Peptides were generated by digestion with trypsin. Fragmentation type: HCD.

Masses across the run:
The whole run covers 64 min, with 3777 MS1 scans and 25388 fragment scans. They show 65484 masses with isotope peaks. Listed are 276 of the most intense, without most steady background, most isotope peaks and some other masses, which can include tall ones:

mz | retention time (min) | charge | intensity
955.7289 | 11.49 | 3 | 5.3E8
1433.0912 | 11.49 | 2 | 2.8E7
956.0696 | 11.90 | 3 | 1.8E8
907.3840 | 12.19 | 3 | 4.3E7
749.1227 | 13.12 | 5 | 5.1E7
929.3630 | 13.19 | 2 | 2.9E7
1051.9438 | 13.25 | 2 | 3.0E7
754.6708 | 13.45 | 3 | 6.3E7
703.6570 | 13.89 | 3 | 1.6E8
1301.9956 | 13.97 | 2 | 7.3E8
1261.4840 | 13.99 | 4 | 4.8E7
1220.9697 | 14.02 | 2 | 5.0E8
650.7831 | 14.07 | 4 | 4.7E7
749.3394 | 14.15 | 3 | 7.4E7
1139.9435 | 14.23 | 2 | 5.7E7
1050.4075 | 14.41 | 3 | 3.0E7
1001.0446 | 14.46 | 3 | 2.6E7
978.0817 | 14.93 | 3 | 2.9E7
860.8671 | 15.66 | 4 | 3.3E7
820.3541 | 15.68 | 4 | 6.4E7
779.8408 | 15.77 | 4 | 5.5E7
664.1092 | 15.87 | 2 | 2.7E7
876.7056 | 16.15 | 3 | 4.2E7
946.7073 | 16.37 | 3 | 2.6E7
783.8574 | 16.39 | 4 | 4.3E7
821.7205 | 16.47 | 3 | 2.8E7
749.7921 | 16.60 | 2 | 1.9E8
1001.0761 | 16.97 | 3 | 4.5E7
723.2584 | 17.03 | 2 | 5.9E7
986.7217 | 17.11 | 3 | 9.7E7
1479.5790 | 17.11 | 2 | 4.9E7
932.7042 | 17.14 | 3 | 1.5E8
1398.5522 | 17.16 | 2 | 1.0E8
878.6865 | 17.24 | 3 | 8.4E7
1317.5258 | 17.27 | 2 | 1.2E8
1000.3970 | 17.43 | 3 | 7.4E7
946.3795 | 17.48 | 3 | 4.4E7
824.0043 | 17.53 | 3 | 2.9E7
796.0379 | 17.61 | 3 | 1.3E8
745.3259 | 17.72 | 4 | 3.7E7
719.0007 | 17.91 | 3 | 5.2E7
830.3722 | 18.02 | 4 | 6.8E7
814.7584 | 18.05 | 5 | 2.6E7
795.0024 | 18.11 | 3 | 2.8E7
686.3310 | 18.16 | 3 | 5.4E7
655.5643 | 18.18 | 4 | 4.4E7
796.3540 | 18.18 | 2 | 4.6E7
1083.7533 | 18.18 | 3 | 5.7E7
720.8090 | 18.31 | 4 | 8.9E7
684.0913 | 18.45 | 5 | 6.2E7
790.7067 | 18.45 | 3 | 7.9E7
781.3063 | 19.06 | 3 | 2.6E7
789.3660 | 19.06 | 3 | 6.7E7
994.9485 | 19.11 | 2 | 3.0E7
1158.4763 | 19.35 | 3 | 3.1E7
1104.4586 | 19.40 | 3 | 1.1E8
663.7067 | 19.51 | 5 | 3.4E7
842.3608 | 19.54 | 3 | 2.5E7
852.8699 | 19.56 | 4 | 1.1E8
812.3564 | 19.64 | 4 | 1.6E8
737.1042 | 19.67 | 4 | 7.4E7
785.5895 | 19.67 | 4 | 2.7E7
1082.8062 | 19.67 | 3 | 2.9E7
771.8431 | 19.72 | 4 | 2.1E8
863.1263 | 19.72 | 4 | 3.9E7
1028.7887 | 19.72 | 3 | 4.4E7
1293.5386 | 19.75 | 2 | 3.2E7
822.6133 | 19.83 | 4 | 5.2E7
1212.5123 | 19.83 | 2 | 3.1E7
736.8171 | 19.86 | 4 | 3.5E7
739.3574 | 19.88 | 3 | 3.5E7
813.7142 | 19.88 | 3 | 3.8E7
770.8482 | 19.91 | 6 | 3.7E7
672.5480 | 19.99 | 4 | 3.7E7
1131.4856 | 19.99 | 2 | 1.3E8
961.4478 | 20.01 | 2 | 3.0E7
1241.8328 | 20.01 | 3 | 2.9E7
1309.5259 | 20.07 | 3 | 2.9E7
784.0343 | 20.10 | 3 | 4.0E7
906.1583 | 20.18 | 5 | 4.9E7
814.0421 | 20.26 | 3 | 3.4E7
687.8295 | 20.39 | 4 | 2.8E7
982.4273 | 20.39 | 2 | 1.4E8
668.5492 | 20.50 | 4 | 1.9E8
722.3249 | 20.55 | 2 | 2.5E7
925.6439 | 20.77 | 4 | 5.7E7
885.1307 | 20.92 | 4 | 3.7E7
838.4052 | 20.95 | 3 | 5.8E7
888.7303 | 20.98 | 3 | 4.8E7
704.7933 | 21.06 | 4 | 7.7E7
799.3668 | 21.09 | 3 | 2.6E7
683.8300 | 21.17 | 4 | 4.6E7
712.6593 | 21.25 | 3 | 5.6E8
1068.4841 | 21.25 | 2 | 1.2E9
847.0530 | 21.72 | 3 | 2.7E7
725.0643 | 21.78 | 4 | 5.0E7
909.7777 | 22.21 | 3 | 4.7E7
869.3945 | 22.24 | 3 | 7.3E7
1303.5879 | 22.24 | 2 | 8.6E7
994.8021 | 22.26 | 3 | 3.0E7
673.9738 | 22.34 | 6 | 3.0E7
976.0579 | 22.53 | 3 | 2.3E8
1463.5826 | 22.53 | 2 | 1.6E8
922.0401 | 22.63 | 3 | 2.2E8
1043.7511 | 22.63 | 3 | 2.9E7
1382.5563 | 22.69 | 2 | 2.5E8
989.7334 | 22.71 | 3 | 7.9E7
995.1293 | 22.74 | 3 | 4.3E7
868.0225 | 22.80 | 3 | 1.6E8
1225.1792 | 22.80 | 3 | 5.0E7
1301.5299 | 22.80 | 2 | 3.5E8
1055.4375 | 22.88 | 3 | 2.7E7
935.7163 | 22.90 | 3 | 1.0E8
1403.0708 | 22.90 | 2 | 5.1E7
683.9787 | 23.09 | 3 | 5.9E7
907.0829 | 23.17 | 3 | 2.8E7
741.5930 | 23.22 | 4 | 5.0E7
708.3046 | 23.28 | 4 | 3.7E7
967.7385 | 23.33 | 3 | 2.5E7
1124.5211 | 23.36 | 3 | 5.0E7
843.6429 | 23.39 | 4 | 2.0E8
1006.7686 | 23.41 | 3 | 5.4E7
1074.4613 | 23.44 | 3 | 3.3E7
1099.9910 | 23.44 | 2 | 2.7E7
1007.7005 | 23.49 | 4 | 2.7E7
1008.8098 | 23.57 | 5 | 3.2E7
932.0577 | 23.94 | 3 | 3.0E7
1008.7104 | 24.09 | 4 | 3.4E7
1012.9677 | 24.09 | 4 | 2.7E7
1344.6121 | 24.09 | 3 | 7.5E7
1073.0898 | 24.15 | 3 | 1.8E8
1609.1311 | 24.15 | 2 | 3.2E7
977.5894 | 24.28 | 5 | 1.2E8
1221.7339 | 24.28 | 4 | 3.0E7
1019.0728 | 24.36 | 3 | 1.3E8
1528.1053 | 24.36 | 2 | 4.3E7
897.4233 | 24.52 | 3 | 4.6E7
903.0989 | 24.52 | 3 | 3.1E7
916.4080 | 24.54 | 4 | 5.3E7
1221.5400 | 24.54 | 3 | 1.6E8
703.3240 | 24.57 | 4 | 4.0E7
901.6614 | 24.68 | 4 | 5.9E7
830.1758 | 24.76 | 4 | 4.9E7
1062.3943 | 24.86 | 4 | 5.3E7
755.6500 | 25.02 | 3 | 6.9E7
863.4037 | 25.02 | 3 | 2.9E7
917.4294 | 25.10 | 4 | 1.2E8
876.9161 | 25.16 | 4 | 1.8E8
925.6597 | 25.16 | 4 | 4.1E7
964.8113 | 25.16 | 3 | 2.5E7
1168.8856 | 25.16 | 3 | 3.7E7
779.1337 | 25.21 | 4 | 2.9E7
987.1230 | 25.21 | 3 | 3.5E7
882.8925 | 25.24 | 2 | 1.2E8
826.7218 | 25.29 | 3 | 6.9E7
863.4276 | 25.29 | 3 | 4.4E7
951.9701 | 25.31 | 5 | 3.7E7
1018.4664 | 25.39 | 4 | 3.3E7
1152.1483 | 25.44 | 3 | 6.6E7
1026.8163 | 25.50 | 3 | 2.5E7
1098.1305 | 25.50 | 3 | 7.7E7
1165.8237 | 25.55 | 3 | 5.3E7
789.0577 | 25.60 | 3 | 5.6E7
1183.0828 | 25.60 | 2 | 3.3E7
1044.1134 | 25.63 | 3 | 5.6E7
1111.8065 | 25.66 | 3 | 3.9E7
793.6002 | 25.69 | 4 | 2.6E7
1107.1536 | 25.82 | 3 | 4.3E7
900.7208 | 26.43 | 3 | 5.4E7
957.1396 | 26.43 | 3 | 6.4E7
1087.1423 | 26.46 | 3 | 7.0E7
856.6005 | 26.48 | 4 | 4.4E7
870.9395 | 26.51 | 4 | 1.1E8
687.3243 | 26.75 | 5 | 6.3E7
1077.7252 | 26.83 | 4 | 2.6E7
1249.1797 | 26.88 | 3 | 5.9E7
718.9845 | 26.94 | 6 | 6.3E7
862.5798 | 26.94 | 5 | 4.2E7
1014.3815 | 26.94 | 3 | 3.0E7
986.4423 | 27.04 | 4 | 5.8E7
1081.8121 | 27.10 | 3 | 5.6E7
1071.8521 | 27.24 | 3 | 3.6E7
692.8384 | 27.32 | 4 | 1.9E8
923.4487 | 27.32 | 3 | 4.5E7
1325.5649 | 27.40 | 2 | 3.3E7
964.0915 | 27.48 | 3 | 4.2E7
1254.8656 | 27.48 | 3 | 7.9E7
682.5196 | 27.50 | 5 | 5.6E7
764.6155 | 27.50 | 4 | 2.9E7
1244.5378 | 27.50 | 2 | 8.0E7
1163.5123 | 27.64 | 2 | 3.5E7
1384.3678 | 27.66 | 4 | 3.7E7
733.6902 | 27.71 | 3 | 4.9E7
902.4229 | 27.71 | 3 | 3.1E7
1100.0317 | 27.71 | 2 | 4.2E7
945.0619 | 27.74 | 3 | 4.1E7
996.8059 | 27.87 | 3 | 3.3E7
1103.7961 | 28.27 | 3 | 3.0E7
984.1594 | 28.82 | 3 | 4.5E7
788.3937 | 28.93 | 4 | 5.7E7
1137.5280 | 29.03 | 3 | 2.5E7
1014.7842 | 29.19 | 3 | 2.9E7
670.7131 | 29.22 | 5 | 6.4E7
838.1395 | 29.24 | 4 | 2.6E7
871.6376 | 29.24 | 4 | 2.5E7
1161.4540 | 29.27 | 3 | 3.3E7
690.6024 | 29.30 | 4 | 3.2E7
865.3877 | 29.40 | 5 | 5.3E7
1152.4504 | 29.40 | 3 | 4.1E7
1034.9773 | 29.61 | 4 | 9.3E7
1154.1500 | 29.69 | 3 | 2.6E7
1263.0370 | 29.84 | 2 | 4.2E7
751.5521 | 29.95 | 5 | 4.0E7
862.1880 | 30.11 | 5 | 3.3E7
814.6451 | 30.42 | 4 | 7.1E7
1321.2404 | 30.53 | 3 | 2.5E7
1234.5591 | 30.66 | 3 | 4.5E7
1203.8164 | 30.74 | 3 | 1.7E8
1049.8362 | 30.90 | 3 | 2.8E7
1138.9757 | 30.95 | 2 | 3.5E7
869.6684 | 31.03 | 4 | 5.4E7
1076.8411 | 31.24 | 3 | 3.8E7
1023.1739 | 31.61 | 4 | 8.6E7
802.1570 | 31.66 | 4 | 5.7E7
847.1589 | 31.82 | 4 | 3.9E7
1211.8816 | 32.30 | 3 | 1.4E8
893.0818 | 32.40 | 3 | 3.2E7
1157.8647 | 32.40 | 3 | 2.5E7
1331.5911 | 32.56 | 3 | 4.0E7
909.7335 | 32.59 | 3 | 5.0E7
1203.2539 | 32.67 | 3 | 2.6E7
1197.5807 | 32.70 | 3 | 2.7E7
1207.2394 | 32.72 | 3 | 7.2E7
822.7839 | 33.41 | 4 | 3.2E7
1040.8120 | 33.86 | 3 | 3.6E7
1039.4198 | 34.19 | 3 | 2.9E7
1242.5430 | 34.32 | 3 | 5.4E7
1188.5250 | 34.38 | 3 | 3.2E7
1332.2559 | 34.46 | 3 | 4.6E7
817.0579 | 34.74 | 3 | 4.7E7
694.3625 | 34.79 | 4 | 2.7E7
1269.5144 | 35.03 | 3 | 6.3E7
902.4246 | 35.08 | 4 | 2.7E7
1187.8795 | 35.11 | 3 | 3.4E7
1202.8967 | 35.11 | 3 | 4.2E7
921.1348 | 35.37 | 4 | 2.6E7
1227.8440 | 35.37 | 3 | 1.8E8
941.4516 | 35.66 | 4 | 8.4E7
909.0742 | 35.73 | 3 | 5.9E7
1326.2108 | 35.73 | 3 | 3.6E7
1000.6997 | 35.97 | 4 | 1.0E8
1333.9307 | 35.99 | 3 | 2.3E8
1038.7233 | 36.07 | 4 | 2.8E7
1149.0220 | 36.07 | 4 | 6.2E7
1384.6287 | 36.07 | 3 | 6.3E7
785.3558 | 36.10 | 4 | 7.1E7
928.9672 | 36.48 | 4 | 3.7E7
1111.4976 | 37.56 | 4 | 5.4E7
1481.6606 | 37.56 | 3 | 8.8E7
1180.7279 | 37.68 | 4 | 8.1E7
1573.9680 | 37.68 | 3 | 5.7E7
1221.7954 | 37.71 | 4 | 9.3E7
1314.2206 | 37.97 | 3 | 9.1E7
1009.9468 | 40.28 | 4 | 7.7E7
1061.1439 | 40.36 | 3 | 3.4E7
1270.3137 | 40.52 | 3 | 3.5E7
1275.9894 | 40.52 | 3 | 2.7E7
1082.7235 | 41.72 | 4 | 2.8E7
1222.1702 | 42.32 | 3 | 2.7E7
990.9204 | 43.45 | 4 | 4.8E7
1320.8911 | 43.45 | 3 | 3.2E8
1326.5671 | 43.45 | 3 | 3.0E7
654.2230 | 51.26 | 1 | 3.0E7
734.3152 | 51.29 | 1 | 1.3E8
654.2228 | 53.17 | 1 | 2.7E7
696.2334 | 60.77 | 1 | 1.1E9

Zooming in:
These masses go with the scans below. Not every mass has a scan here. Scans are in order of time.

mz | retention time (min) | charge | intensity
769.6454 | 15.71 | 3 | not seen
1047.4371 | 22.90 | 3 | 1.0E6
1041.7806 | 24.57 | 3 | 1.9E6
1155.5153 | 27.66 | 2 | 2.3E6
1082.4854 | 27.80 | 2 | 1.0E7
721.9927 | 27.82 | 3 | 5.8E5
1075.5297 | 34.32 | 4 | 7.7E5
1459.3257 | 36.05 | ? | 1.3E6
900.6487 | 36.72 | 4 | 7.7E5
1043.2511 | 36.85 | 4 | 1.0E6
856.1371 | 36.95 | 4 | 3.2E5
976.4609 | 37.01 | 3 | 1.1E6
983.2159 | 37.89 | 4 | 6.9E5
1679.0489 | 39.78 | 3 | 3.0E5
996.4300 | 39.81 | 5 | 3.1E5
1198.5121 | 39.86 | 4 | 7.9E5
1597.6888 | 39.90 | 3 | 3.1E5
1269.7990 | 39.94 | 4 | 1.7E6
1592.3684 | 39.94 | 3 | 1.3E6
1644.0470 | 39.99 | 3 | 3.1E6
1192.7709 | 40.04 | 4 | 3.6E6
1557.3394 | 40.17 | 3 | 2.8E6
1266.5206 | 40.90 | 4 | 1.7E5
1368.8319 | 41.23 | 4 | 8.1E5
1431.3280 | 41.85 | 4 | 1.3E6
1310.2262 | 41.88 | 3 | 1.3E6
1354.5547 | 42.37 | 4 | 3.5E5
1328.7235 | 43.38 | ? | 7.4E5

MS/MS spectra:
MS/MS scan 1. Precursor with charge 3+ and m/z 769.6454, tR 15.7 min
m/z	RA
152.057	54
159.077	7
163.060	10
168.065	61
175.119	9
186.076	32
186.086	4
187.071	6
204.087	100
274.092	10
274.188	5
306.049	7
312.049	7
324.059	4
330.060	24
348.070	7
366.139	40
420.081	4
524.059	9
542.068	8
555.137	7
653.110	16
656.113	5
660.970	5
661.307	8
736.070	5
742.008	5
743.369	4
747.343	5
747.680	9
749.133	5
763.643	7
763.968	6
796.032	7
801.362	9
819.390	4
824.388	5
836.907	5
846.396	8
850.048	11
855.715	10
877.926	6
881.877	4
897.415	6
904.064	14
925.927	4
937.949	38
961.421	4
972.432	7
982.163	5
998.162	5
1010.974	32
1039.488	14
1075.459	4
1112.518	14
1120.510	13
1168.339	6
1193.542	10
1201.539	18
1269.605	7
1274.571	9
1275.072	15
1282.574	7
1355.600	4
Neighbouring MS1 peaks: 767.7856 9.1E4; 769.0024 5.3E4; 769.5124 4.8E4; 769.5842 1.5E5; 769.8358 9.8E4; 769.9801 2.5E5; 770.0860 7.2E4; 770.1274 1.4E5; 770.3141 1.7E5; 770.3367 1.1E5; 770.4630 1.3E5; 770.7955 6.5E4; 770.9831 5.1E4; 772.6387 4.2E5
Top candidate: GENDENTDDKNNDGEEQEVR [highly likely]
Peak identities:
a2+ 159.08
y1+ 175.12
b2+ 187.07
y2+ 274.19
precursor-H2O+++ 763.64
precursor-NH3+++ 763.97
y7+ 846.40
y15++ 881.88
y8+ 961.42
y9+ 1075.46

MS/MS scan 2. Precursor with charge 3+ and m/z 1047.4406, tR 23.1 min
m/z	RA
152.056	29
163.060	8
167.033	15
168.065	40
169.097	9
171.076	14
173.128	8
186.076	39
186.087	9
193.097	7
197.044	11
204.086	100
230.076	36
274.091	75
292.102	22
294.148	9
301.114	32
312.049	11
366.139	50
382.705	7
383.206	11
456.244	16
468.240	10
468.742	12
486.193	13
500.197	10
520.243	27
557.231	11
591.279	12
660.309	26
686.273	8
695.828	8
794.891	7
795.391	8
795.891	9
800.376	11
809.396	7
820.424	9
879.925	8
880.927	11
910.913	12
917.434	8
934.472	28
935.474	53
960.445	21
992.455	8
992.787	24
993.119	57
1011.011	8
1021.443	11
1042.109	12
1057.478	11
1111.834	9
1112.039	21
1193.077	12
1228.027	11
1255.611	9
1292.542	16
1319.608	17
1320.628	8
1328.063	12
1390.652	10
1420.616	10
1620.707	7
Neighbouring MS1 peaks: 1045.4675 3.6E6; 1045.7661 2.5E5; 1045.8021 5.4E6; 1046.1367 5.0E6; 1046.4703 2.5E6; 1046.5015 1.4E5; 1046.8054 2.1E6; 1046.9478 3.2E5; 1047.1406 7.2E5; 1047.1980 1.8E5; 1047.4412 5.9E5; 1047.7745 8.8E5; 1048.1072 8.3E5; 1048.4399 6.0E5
Top candidate: NDAGQAEC(cam)SC(cam)QVTVDDAPASEN(deam)TKAPEM(ox)K [less likely]
Peak identities:
b2+ 230.08
y2+ 294.15
b3+ 301.11
y4-CH4SO+ 456.24
b5+ 486.19
PASEN(deam) internal 500.20
y4+ 520.24
b6+ 557.23
y5+ 591.28
y12++ 660.31
b7+ 686.27
y13++ 695.83
y7+ 820.42
y17++ 910.91
y8-H2O+ 917.43
y18++ 960.45
y22++ 1228.03
y12-CH4SO+ 1255.61
y23++ 1292.54
y12+ 1319.61
y24++ 1328.06
y13+ 1390.65
y15+ 1620.71

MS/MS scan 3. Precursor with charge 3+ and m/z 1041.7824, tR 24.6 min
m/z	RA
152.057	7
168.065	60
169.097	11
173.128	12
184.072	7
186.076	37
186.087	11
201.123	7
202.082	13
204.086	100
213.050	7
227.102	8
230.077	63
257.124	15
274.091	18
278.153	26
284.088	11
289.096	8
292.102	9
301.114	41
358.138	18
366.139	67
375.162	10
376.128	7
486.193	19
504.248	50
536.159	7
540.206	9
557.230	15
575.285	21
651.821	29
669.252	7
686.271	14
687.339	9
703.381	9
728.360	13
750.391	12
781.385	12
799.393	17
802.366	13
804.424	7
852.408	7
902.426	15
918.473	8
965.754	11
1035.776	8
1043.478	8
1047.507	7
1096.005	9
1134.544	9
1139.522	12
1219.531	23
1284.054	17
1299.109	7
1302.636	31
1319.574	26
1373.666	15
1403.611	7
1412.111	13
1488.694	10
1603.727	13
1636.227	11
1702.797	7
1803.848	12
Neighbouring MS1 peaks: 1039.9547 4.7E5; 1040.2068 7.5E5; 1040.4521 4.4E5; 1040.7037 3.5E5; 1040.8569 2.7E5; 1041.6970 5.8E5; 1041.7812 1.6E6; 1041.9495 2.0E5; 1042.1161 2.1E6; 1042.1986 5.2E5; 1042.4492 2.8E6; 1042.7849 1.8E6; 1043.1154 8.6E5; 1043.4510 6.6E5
Top candidate: NDAGQAEC(cam)SC(cam)QVTVDDAPASENTKAPEMK [almost certain]
Peak identities:
AP internal 169.10
VT-CO internal 173.13
GQ internal 186.09
VT internal 201.12
a2+ 202.08
b2-NH3+ 213.05
PE internal 227.10
b2+ 230.08
AGQ internal 257.12
y2+ 278.15
b3-NH3+ 284.09
C(cam)Q internal 289.10
b3+ 301.11
b4+ 358.14
SC(cam)Q internal 376.13
b5+ 486.19
y4+ 504.25
C(cam)SC(cam)Q internal 536.16
b6-NH3+ 540.21
b6+ 557.23
y5+ 575.29
y12++ 651.82
b7-NH3+ 669.25
b7+ 686.27
y13++ 687.34
y6+ 703.38
y15++ 802.37
y7+ 804.42
y17++ 902.43
y8+ 918.47
precursor-H2O+++ 1035.78
y9+ 1047.51
y20++ 1096.01
y10+ 1134.54
y21++ 1139.52
y22++ 1219.53
y23++ 1284.05
y12+ 1302.64
y24++ 1319.57
y13+ 1373.67
y26-NH3++ 1403.61
y26++ 1412.11
y14+ 1488.69
y15+ 1603.73
y16+ 1702.80
y17+ 1803.85

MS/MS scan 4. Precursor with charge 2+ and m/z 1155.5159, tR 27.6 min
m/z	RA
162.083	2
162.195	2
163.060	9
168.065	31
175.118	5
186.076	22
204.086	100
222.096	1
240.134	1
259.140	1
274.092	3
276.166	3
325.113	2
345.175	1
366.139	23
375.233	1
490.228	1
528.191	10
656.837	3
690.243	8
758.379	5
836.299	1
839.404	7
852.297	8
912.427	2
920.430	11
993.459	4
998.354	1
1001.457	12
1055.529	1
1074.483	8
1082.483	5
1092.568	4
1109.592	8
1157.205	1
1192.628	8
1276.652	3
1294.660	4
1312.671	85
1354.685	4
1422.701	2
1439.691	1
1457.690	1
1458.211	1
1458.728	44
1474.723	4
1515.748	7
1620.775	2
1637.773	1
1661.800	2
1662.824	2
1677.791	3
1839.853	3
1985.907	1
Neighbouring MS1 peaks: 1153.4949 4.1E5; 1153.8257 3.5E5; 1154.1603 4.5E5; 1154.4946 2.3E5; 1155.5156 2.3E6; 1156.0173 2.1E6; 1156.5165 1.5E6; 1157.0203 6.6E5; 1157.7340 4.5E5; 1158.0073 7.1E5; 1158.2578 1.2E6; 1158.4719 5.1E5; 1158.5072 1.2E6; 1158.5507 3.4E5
Top candidate: GSLSYLN(HexNAc2Hex4Fuc1)VTR [highly likely]
Peak identities:
oxonium HexNAc-2H2O 168.07
y1+ 175.12
oxonium HexNAc-H2O 186.08
oxonium HexNAc 204.09
b3-H2O+ 240.13
y2-NH3+ 259.14
y2+ 276.17
b4+ 345.18
oxonium HexHexNAc 366.14
y3+ 375.23
b5-H2O+ 490.23
oxonium Hex2HexNAc 528.19
Y1++ 656.84
Y2++ 758.38
Y3++ 839.40
Y4++ 920.43
Y5++ 1001.46
Y0+ 1109.59
Y1+ 1312.67
Y1+Fuc+ 1458.73
Y2+ 1515.75
Y2+Fuc+ 1661.80
Y3+ 1677.79
Y4+ 1839.85

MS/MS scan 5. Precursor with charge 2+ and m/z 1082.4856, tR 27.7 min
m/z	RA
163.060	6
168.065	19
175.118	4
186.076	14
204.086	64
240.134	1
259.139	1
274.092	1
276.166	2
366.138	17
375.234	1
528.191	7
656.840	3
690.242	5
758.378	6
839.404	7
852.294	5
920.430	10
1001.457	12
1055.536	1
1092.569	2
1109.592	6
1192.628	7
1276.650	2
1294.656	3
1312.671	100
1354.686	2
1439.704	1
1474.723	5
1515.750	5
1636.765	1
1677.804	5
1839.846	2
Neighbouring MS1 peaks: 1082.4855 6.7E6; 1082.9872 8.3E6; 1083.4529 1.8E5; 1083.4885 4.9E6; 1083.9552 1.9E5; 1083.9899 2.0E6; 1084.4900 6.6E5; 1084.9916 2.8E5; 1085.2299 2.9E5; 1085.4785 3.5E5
Top candidate: GSLSYLN(HexNAc2Hex4)VTR [highly likely]
Peak identities:
oxonium HexNAc-2H2O 168.07
y1+ 175.12
oxonium HexNAc-H2O 186.08
oxonium HexNAc 204.09
b3-H2O+ 240.13
y2-NH3+ 259.14
y2+ 276.17
oxonium HexHexNAc 366.14
y3+ 375.23
oxonium Hex2HexNAc 528.19
Y1++ 656.84
Y2++ 758.38
Y3++ 839.40
Y4++ 920.43
Y5++ 1001.46
Y0+ 1109.59
Y1+ 1312.67
Y2+ 1515.75
Y3+ 1677.80
Y4+ 1839.85

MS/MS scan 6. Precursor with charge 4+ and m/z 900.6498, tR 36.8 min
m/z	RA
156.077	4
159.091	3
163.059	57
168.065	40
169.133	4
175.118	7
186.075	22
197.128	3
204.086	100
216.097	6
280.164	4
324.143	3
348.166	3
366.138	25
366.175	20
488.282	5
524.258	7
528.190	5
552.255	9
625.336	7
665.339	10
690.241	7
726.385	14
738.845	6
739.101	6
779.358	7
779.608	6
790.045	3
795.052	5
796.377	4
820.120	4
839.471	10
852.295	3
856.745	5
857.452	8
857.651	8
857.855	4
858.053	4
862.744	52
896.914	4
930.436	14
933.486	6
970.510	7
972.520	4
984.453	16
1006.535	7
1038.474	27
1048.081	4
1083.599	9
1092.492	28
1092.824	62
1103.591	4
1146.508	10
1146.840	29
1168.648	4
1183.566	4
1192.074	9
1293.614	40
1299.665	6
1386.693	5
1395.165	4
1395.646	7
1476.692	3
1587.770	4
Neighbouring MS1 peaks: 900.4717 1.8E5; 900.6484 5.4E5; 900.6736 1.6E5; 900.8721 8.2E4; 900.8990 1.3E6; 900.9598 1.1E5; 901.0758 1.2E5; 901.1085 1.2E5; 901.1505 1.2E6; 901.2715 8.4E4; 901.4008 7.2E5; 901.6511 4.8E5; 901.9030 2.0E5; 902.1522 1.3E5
Top candidate: LDHWLMSN(HexNAc2Hex5)SSELMITHALER [highly likely]
Peak identities:
immonium W 159.09
oxonium HexNAc-2H2O 168.07
y1+ 175.12
oxonium HexNAc-H2O 186.08
oxonium HexNAc 204.09
HW internal 324.14
b3-H2O+ 348.17
oxonium HexHexNAc 366.14
b3+ 366.18
y4+ 488.28
a4+ 524.26
oxonium Hex2HexNAc 528.19
b4+ 552.26
y5+ 625.34
b5+ 665.34
y6+ 726.39
Y0+++ 795.05
b6+ 796.38
y7+ 839.47
Y1+++ 862.74
Y2+++ 930.44
y8+ 970.51
Y3+++ 984.45
Y4+++ 1038.47
y9+ 1083.60
Y5+++ 1092.49
Y5+++ iso1 1092.82
Y0++ 1192.07
Y1++ 1293.61
y11+ 1299.67
y12+ 1386.69
Y2++ 1395.17
b12-H2O+ 1395.65
y14+ 1587.77

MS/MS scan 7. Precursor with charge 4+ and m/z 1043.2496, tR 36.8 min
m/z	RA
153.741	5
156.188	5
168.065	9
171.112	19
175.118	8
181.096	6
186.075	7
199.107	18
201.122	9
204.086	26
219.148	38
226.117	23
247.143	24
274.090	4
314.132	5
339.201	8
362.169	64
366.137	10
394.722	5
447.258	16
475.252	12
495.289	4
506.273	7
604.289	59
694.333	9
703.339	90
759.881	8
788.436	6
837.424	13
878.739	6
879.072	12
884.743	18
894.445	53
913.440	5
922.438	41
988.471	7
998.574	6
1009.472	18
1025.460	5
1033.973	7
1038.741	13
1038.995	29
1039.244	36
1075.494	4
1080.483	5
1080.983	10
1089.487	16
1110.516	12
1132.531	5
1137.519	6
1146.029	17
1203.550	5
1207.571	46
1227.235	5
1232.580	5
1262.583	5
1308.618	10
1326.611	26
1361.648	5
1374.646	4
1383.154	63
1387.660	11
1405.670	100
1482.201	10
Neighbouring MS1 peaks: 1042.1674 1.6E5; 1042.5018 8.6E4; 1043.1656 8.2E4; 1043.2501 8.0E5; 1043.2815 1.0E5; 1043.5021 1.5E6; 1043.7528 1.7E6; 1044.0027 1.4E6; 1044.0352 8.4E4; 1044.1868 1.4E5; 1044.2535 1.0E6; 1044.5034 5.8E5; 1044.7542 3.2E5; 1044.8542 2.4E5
Top candidate: FVDIPQLGVSDKENNSAHNEQNSQIPTPTDGPSFTVMR [highly likely]
Peak identities:
LG internal 171.11
y1+ 175.12
PT-H2O internal 181.10
PT internal 199.11
TV internal 201.12
a2+ 219.15
PQ internal 226.12
b2+ 247.14
PTD internal 314.13
IPQ internal 339.20
b3+ 362.17
a4+ 447.26
b4+ 475.25
PQLGV internal 495.29
y4+ 506.27
y11++ 604.29
y13-H2O++ 694.33
y13++ 703.34
y14++ 759.88
y7+ 837.42
b24+++ 884.74
y8+ 894.45
b25+++ 922.44
y18++ 988.47
y9+ 1009.47
precursor-H2O++++ 1038.74
precursor-NH3++++ 1039.00
precursor-NH3++++ iso1 1039.24
y10+ 1110.52
y11+ 1207.57
y34+++ 1232.58
b23++ 1262.58
y12+ 1308.62
b24++ 1326.61
b25-NH3++ 1374.65
b25++ 1383.15
y13-H2O+ 1387.66
y13+ 1405.67
b27++ 1482.20

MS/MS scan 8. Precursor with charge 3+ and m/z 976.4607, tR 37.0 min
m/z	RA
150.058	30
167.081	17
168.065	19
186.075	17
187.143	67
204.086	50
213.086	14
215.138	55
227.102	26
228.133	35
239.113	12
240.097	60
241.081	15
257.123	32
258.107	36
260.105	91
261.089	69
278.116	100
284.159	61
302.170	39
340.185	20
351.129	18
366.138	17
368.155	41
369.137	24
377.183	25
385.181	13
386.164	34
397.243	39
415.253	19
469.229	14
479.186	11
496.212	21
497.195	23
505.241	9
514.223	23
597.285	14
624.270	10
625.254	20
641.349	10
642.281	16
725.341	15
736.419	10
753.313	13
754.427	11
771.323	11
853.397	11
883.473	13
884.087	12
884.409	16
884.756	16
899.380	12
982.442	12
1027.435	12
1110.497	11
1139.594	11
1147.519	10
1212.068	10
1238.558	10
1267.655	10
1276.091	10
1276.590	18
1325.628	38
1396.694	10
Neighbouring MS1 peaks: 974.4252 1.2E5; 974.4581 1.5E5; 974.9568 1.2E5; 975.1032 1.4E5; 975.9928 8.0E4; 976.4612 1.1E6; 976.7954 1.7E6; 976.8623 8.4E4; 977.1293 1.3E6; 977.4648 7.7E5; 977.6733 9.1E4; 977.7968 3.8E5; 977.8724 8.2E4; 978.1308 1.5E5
Top candidate: TLSLPELEQQQEQQQEQQQEQVQM [almost certain]
Peak identities:
y1+ 150.06
a2+ 187.14
b2+ 215.14
y2-H2O+ 260.11
y2-NH3+ 261.09
y2+ 278.12
b3-H2O+ 284.16
b3+ 302.17
LPE internal 340.19
EQQ-H2O internal 368.16
y3+ 377.18
QQQ internal 385.18
EQQ internal 386.16
b4-H2O+ 397.24
b4+ 415.25
PELE internal 469.23
y4+ 505.24
EQQQ internal 514.22
PELEQ internal 597.29
b6+ 641.35
PELEQQ internal 725.34
b7-H2O+ 736.42
b7+ 754.43
b8+ 883.47
b10+ 1139.59
b11+ 1267.66
b12+ 1396.69

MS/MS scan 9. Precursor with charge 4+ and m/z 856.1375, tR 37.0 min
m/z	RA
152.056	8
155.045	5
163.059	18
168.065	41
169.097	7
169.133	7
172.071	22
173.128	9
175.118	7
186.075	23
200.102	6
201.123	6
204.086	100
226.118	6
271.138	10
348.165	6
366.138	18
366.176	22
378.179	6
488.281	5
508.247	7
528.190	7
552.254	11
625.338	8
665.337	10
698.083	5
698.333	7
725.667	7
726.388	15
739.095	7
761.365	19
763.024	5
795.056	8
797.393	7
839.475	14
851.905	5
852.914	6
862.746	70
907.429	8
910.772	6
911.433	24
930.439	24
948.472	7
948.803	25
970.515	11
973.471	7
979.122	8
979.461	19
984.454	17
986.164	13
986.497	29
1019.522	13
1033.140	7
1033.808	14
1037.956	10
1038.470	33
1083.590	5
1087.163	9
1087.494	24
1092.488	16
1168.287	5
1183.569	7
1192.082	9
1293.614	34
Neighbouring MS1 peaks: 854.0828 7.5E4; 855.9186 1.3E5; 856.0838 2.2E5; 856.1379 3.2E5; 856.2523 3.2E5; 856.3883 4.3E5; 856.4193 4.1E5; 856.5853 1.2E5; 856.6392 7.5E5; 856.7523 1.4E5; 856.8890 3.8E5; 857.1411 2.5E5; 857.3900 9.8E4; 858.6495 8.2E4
Top candidate: LDHWLMSN(HexNAc2Hex3Fuc1)SSELMITHALER [highly likely]
Peak identities:
oxonium HexNAc-2H2O 168.07
y1+ 175.12
oxonium HexNAc-H2O 186.08
a2+ 201.12
oxonium HexNAc 204.09
b3-H2O+ 348.17
oxonium HexHexNAc 366.14
b3+ 366.18
y4+ 488.28
oxonium Hex2HexNAc 528.19
b4+ 552.25
y5+ 625.34
b5+ 665.34
Y2++++ 698.08
Y2++++ iso1 698.33
y6+ 726.39
Y0+++ 795.06
y7+ 839.48
Y1+++ 862.75
Y1+Fuc+++ 911.43
Y2+++ 930.44
y8+ 970.52
Y2+Fuc+++ 979.12
Y2+Fuc+++ iso1 979.46
Y3+++ 984.45
Y4+++ 1038.47
y9+ 1083.59
Y5+++ 1092.49
Y0++ 1192.08
Y1++ 1293.61

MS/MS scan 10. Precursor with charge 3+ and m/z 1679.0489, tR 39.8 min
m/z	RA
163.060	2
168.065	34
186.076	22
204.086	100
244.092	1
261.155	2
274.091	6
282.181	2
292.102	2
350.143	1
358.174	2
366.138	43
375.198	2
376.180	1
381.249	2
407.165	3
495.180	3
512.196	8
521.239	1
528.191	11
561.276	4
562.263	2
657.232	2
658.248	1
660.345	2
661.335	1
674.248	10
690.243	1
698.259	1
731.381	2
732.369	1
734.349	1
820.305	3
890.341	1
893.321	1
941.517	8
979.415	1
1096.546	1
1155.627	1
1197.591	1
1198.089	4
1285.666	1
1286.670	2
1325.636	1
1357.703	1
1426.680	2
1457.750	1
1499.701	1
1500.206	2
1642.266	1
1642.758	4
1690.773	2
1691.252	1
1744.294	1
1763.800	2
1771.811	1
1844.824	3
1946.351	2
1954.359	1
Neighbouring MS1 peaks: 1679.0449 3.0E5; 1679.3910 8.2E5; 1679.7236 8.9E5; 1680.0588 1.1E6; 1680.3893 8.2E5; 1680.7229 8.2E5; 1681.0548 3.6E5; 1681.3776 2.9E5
Top candidate: unidentified

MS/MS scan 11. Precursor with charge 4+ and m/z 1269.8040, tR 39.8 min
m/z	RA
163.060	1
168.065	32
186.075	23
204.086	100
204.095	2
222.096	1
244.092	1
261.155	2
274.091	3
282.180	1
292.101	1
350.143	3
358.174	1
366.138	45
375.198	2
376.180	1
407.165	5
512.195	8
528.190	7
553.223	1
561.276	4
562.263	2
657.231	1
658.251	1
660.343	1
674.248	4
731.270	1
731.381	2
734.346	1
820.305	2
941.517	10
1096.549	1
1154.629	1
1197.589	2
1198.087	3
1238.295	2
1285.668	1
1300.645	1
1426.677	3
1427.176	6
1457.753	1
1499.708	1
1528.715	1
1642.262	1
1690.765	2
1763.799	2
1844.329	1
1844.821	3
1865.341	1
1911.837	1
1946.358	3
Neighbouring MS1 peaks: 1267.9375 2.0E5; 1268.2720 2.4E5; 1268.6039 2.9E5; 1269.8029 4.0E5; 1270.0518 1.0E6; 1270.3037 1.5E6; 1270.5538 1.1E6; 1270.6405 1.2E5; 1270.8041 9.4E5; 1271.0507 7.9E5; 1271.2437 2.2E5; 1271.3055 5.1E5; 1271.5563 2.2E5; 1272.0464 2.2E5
Top candidate: not identified

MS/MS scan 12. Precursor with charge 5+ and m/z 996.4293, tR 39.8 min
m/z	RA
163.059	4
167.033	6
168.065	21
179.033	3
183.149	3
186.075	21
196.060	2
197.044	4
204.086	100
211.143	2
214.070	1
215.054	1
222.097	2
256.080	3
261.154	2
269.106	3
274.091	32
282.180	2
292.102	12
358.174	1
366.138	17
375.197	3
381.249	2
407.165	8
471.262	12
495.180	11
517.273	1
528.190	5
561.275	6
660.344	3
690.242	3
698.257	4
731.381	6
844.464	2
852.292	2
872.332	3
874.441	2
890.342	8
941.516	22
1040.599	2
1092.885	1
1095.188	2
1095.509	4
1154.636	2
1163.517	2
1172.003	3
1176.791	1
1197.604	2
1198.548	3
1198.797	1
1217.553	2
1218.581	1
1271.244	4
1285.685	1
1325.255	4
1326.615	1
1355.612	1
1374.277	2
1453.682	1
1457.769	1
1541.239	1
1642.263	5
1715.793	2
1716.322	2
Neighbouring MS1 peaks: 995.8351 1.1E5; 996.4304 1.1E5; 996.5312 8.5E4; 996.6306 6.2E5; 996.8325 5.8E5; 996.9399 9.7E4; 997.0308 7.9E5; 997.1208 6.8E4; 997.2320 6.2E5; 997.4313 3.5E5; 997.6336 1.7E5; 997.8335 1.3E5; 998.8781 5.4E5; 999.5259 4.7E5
Top candidate: no peptide assigned

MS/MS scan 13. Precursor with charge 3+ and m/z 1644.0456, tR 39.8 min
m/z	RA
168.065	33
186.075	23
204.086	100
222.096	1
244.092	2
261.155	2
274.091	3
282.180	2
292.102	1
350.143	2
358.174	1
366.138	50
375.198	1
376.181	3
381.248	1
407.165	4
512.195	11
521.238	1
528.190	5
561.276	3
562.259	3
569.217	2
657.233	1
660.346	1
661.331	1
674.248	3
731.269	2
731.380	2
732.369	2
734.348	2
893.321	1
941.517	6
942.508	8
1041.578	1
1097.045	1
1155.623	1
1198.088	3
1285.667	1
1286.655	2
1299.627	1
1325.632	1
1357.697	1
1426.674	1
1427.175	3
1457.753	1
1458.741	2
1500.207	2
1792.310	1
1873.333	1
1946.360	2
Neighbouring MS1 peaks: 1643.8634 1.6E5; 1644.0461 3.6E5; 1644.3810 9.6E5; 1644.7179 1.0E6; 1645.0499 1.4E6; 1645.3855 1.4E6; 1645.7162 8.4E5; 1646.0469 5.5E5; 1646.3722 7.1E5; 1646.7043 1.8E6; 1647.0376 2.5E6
Top candidate: unknown

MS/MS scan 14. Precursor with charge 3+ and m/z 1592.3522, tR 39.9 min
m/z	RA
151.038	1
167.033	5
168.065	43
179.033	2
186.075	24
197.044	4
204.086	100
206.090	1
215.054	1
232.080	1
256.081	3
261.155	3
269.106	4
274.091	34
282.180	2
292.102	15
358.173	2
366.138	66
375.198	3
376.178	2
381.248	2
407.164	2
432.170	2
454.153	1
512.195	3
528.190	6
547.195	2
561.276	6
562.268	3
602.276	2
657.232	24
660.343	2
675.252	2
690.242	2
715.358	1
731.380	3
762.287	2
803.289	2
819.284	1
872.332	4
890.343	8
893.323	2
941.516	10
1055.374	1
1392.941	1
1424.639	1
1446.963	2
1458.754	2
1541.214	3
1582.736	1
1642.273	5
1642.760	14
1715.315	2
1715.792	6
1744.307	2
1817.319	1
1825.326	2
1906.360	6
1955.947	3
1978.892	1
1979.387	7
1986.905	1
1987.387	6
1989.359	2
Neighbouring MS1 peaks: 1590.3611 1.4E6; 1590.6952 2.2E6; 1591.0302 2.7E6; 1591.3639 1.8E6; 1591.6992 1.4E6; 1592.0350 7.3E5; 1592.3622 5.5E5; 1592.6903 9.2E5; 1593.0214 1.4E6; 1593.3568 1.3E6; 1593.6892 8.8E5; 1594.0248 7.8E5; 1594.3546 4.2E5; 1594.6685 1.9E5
Top candidate: unassigned

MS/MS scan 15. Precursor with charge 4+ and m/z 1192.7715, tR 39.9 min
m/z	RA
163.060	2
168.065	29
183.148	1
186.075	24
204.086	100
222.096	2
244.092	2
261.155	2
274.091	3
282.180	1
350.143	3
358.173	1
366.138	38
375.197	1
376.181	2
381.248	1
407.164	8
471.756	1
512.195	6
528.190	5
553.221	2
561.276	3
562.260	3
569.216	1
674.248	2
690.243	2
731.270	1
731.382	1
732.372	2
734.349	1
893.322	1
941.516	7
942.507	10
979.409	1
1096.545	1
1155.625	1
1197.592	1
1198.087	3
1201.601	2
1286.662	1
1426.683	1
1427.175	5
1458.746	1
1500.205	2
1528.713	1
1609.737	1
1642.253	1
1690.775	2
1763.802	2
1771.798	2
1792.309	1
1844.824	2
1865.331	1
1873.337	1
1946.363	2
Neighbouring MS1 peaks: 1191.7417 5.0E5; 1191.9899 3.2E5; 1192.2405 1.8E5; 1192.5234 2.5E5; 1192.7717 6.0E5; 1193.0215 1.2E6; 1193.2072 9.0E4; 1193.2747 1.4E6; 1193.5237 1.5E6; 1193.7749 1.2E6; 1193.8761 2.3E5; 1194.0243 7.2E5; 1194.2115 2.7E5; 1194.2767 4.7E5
Top candidate: not identified

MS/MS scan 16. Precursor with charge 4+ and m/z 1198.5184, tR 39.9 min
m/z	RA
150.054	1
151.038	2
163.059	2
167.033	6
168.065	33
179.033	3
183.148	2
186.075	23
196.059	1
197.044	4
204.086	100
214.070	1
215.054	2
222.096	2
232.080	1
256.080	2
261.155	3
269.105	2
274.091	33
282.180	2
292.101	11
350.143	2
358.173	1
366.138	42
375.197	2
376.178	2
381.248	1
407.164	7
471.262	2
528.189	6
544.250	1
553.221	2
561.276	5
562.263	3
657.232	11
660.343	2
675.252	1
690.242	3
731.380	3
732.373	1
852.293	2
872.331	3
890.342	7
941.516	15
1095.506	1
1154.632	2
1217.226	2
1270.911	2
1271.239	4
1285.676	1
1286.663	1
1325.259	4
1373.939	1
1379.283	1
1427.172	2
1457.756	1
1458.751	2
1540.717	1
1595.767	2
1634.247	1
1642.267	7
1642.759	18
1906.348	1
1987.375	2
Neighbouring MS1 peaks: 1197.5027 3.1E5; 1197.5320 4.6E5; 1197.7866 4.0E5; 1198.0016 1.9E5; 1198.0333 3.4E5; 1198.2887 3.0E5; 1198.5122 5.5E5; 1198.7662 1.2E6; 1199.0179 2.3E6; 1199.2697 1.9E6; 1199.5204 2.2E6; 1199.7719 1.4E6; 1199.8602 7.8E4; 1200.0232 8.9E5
Top candidate: MHYDQSQPPYYNVTAMNVPIAVWNGGK carrying about 1711 Da of N-glycan of unsettled composition [highly likely]
Peak identities:
oxonium HexNAc-2H2O 168.07
oxonium HexNAc-H2O 186.08
oxonium HexNAc 204.09
y3+ 261.16
b2+ 269.11
oxonium NeuAc-H2O 274.09
PIA internal 282.18
oxonium NeuAc 292.10
y4-NH3+ 358.17
oxonium HexHexNAc 366.14
y4+ 375.20
VPIA internal 381.25
y9++ 471.26
oxonium Hex2HexNAc 528.19
y5-NH3+ 544.25
y5+ 561.28
oxonium HexHexNAcNeuAc 657.23
y6+ 660.34
b5+ 675.25
y7+ 731.38
b7-H2O+ 872.33
b7+ 890.34
y9+ 941.52
y11+ 1154.63
Y4+++ 1270.91
Y4+++ iso1 1271.24
y12+ 1285.68
y14+ 1457.76
y14+ iso1 1458.75
Y0++ 1540.72
Y1++ 1642.27
Y1++ iso1 1642.76

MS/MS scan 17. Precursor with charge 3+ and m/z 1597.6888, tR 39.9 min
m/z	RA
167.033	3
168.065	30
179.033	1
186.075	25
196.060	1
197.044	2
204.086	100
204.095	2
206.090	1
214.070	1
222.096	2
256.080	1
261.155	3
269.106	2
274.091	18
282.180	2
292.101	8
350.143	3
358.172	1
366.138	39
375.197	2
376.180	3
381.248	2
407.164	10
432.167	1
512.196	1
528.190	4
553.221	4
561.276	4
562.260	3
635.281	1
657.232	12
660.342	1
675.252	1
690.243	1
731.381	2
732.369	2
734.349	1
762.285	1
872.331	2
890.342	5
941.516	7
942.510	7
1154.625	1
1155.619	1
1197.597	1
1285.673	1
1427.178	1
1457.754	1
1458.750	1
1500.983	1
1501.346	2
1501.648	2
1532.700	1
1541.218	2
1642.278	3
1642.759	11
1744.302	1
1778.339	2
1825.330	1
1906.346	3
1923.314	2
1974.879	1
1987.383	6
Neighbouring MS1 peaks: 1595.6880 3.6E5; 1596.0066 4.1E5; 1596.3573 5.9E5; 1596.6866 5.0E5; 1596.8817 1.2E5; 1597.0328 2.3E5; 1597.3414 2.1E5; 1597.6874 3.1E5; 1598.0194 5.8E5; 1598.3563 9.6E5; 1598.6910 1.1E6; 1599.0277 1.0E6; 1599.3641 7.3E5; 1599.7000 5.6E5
Top candidate: unassigned

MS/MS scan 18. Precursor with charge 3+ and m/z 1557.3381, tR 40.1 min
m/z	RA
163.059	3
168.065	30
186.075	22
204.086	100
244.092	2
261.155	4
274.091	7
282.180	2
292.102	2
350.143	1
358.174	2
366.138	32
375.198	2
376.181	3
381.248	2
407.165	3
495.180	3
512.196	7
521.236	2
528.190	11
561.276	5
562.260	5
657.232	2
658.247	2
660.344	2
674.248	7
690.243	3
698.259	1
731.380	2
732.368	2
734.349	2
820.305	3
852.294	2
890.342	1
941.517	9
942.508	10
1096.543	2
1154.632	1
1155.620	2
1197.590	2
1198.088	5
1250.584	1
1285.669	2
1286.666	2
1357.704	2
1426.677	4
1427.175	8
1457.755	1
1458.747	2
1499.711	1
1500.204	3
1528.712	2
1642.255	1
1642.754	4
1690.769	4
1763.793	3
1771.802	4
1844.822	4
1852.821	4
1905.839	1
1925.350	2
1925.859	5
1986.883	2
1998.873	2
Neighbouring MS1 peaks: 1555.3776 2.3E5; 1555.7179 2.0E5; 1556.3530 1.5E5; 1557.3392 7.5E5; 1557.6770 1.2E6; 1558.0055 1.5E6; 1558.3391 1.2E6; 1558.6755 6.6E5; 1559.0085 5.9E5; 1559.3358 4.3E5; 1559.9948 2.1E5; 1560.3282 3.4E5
Top candidate: MHYDQSQPPYYNVTAMNVPIAVWNGGK with an N-glycan of about 1590 Da, composition not settled [highly likely]
Peak identities:
oxonium HexNAc-2H2O 168.07
oxonium HexNAc-H2O 186.08
oxonium HexNAc 204.09
DQ internal 244.09
y3+ 261.16
oxonium NeuAc-H2O 274.09
PIA internal 282.18
oxonium NeuAc 292.10
y4-NH3+ 358.17
oxonium HexHexNAc 366.14
y4+ 375.20
VPIA internal 381.25
PPYY internal 521.24
oxonium Hex2HexNAc 528.19
y5+ 561.28
oxonium HexHexNAcNeuAc 657.23
y6+ 660.34
y7+ 731.38
PPYYNV internal 734.35
b7+ 890.34
y9+ 941.52
y11+ 1154.63
y12+ 1285.67
y12+ iso1 1286.67
y14+ 1457.76
y14+ iso1 1458.75
Y1++ 1642.26
Y1++ iso1 1642.75
Y4++ 1905.84
Y5++ 1986.88

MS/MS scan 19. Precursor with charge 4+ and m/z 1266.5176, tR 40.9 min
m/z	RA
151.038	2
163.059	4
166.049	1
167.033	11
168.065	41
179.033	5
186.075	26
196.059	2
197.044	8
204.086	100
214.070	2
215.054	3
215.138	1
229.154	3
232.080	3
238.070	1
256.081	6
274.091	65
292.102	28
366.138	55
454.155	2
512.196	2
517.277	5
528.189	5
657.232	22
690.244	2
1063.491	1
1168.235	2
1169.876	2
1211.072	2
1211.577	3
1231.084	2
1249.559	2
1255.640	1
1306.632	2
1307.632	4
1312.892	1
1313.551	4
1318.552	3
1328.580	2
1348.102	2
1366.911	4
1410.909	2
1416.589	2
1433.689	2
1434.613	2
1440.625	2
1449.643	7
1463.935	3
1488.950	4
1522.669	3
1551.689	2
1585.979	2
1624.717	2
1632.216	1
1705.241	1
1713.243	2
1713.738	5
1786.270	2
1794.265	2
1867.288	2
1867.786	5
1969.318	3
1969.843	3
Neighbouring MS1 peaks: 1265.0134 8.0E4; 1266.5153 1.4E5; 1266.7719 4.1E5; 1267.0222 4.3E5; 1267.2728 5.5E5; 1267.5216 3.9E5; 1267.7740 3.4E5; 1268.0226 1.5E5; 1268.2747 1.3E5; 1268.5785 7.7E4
Top candidate: none found

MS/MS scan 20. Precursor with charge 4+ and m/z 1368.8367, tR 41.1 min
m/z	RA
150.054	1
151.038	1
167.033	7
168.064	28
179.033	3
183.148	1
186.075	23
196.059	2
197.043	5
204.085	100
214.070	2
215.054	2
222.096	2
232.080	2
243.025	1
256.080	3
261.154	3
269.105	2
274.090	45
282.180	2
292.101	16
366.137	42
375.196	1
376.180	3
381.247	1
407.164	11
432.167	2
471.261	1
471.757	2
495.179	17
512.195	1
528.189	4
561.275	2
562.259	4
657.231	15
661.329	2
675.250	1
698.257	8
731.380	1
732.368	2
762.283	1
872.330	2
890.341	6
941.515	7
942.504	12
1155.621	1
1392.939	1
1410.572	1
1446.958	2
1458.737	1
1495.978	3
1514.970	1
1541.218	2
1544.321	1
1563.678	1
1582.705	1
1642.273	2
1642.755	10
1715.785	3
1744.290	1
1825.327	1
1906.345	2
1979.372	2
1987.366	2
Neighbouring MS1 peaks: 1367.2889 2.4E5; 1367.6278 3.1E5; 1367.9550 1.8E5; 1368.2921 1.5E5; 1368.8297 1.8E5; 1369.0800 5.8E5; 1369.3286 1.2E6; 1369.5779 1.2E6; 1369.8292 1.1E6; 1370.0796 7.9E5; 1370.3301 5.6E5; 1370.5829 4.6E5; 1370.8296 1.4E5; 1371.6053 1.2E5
Top candidate: no peptide assigned

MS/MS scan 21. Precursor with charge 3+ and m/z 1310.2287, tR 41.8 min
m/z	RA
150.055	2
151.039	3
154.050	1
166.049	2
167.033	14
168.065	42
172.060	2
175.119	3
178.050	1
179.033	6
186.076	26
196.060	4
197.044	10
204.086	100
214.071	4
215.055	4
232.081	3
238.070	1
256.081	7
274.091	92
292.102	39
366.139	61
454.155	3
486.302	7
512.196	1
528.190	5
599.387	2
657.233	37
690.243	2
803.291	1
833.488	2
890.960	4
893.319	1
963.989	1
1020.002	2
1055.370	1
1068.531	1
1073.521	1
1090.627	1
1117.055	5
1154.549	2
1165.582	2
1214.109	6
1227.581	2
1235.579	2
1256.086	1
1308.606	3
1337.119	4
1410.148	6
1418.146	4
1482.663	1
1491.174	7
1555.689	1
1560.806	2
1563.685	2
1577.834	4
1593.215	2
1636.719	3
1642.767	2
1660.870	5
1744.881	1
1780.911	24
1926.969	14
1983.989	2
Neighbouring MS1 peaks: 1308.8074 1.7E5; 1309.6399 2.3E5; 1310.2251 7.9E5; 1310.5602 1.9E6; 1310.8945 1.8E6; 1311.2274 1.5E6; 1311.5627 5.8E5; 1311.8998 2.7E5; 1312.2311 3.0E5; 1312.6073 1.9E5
Top candidate: MIEN(HexNAc4Hex5Fuc1NeuAc2)GSLSFLPTLR [highly likely]
Peak identities:
oxonium HexNAc-2H2O 168.07
y1+ 175.12
oxonium HexNAc-H2O 186.08
oxonium HexNAc 204.09
oxonium NeuAc-H2O 274.09
oxonium NeuAc 292.10
oxonium HexHexNAc 366.14
y4+ 486.30
oxonium HexHexNAcFuc 512.20
oxonium Hex2HexNAc 528.19
y5+ 599.39
oxonium HexHexNAcNeuAc 657.23
y7+ 833.49
Y1++ 890.96
Y1+Fuc++ 963.99
Y3++ 1073.52
y10+ 1090.63
Y4++ 1154.55
Y5++ 1235.58
Y0+ 1577.83
Y1+ 1780.91
Y1+Fuc+ 1926.97
Y2+ 1983.99

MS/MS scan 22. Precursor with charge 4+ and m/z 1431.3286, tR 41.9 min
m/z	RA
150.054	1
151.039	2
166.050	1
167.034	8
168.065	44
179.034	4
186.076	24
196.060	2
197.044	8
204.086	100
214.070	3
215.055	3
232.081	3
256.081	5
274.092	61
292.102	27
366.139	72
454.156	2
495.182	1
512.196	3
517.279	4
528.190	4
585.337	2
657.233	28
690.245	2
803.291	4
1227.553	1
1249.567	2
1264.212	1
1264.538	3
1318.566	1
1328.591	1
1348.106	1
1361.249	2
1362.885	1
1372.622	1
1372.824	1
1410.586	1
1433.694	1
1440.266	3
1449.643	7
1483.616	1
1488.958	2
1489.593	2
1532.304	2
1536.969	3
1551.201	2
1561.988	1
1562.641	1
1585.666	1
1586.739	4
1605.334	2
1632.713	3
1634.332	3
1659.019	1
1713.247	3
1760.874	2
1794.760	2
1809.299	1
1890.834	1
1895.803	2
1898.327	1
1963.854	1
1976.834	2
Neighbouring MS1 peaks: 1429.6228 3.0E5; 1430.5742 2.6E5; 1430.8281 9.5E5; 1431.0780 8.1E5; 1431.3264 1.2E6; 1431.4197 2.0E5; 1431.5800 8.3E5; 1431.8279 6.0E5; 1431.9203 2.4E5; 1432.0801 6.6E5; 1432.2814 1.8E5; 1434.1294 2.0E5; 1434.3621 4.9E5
Top candidate: ELPGVC(cam)NETMMALWEEC(cam)KPC(cam)LK carrying about 3026 Da of N-glycan of unsettled composition, taking the precursor as the M+1 isotope peak [highly likely]
Peak identities:
oxonium HexNAc-2H2O 168.07
oxonium HexNAc-H2O 186.08
oxonium HexNAc 204.09
oxonium HexHexNAc 366.14
oxonium HexHexNAcFuc 512.20
y4+ 517.28
oxonium Hex2HexNAc 528.19
y9+ 1249.57
Y0++ 1348.11
y11+ 1433.69
Y1++ 1449.64
Y2++ 1551.20
b14+ 1632.71
Y4++ 1713.25

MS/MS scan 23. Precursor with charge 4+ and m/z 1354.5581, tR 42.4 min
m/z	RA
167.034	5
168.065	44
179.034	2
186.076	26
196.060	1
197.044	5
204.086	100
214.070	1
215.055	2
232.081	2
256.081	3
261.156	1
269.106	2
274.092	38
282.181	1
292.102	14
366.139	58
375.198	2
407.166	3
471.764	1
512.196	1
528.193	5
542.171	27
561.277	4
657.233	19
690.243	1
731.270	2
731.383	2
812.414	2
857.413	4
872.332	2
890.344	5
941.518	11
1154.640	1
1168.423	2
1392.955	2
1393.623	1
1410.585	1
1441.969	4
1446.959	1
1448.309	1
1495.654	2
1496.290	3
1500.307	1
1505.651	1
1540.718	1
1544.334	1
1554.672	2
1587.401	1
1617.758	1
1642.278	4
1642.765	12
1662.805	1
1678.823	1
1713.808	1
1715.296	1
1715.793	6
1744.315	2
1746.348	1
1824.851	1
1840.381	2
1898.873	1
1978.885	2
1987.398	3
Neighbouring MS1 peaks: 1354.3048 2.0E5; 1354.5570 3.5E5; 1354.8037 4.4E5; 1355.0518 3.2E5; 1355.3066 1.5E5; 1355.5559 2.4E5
Top candidate: MHYDQSQPPYYNVTAMNVPIAVWNGGK plus an N-glycan near 2335 Da; its composition is open [highly likely]
Peak identities:
oxonium HexNAc-2H2O 168.07
oxonium HexNAc-H2O 186.08
oxonium HexNAc 204.09
y3+ 261.16
b2+ 269.11
PIA internal 282.18
oxonium HexHexNAc 366.14
y4+ 375.20
oxonium HexHexNAcFuc 512.20
oxonium Hex2HexNAc 528.19
y5+ 561.28
y7+ 731.38
b7-H2O+ 872.33
b7+ 890.34
y9+ 941.52
y11+ 1154.64
b11+ 1410.59
Y0++ 1540.72
Y1+Fuc++ 1715.30

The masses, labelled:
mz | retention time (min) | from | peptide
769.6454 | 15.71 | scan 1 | GENDENTDDKNNDGEEQEVR
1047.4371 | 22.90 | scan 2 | NDAGQAEC(cam)SC(cam)QVTVDDAPASEN(deam)TKAPEM(ox)K (only a guess)
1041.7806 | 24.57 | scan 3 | NDAGQAEC(cam)SC(cam)QVTVDDAPASENTKAPEMK
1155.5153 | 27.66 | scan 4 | GSLSYLN(HexNAc2Hex4Fuc1)VTR
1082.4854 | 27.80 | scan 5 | GSLSYLN(HexNAc2Hex4)VTR
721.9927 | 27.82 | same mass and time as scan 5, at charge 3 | GSLSYLN(HexNAc2Hex4)VTR
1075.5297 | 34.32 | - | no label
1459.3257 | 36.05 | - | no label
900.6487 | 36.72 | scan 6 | LDHWLMSN(HexNAc2Hex5)SSELMITHALER
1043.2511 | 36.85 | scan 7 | FVDIPQLGVSDKENNSAHNEQNSQIPTPTDGPSFTVMR
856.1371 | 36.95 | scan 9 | LDHWLMSN(HexNAc2Hex3Fuc1)SSELMITHALER
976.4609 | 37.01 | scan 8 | TLSLPELEQQQEQQQEQQQEQVQM
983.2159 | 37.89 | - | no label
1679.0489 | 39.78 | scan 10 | no label
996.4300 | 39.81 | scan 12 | no label
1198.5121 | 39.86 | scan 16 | MHYDQSQPPYYNVTAMNVPIAVWNGGK plus an N-glycan near 1711 Da; its composition is open
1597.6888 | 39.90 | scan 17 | no label
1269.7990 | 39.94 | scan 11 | no label
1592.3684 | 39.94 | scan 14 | no label
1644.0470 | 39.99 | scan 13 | no label
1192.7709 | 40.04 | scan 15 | no label
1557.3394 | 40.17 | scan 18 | MHYDQSQPPYYNVTAMNVPIAVWNGGK, glycosylated (about 1590 Da of glycan, composition uncertain)
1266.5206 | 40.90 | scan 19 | no label
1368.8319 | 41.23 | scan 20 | no label
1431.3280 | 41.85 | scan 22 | ELPGVC(cam)NETMMALWEEC(cam)KPC(cam)LK carrying about 3026 Da of N-glycan of unsettled composition, taking the precursor as the M+1 isotope peak
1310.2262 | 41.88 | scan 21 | MIEN(HexNAc4Hex5Fuc1NeuAc2)GSLSFLPTLR
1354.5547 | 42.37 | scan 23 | MHYDQSQPPYYNVTAMNVPIAVWNGGK with an N-glycan of about 2335 Da, composition not settled
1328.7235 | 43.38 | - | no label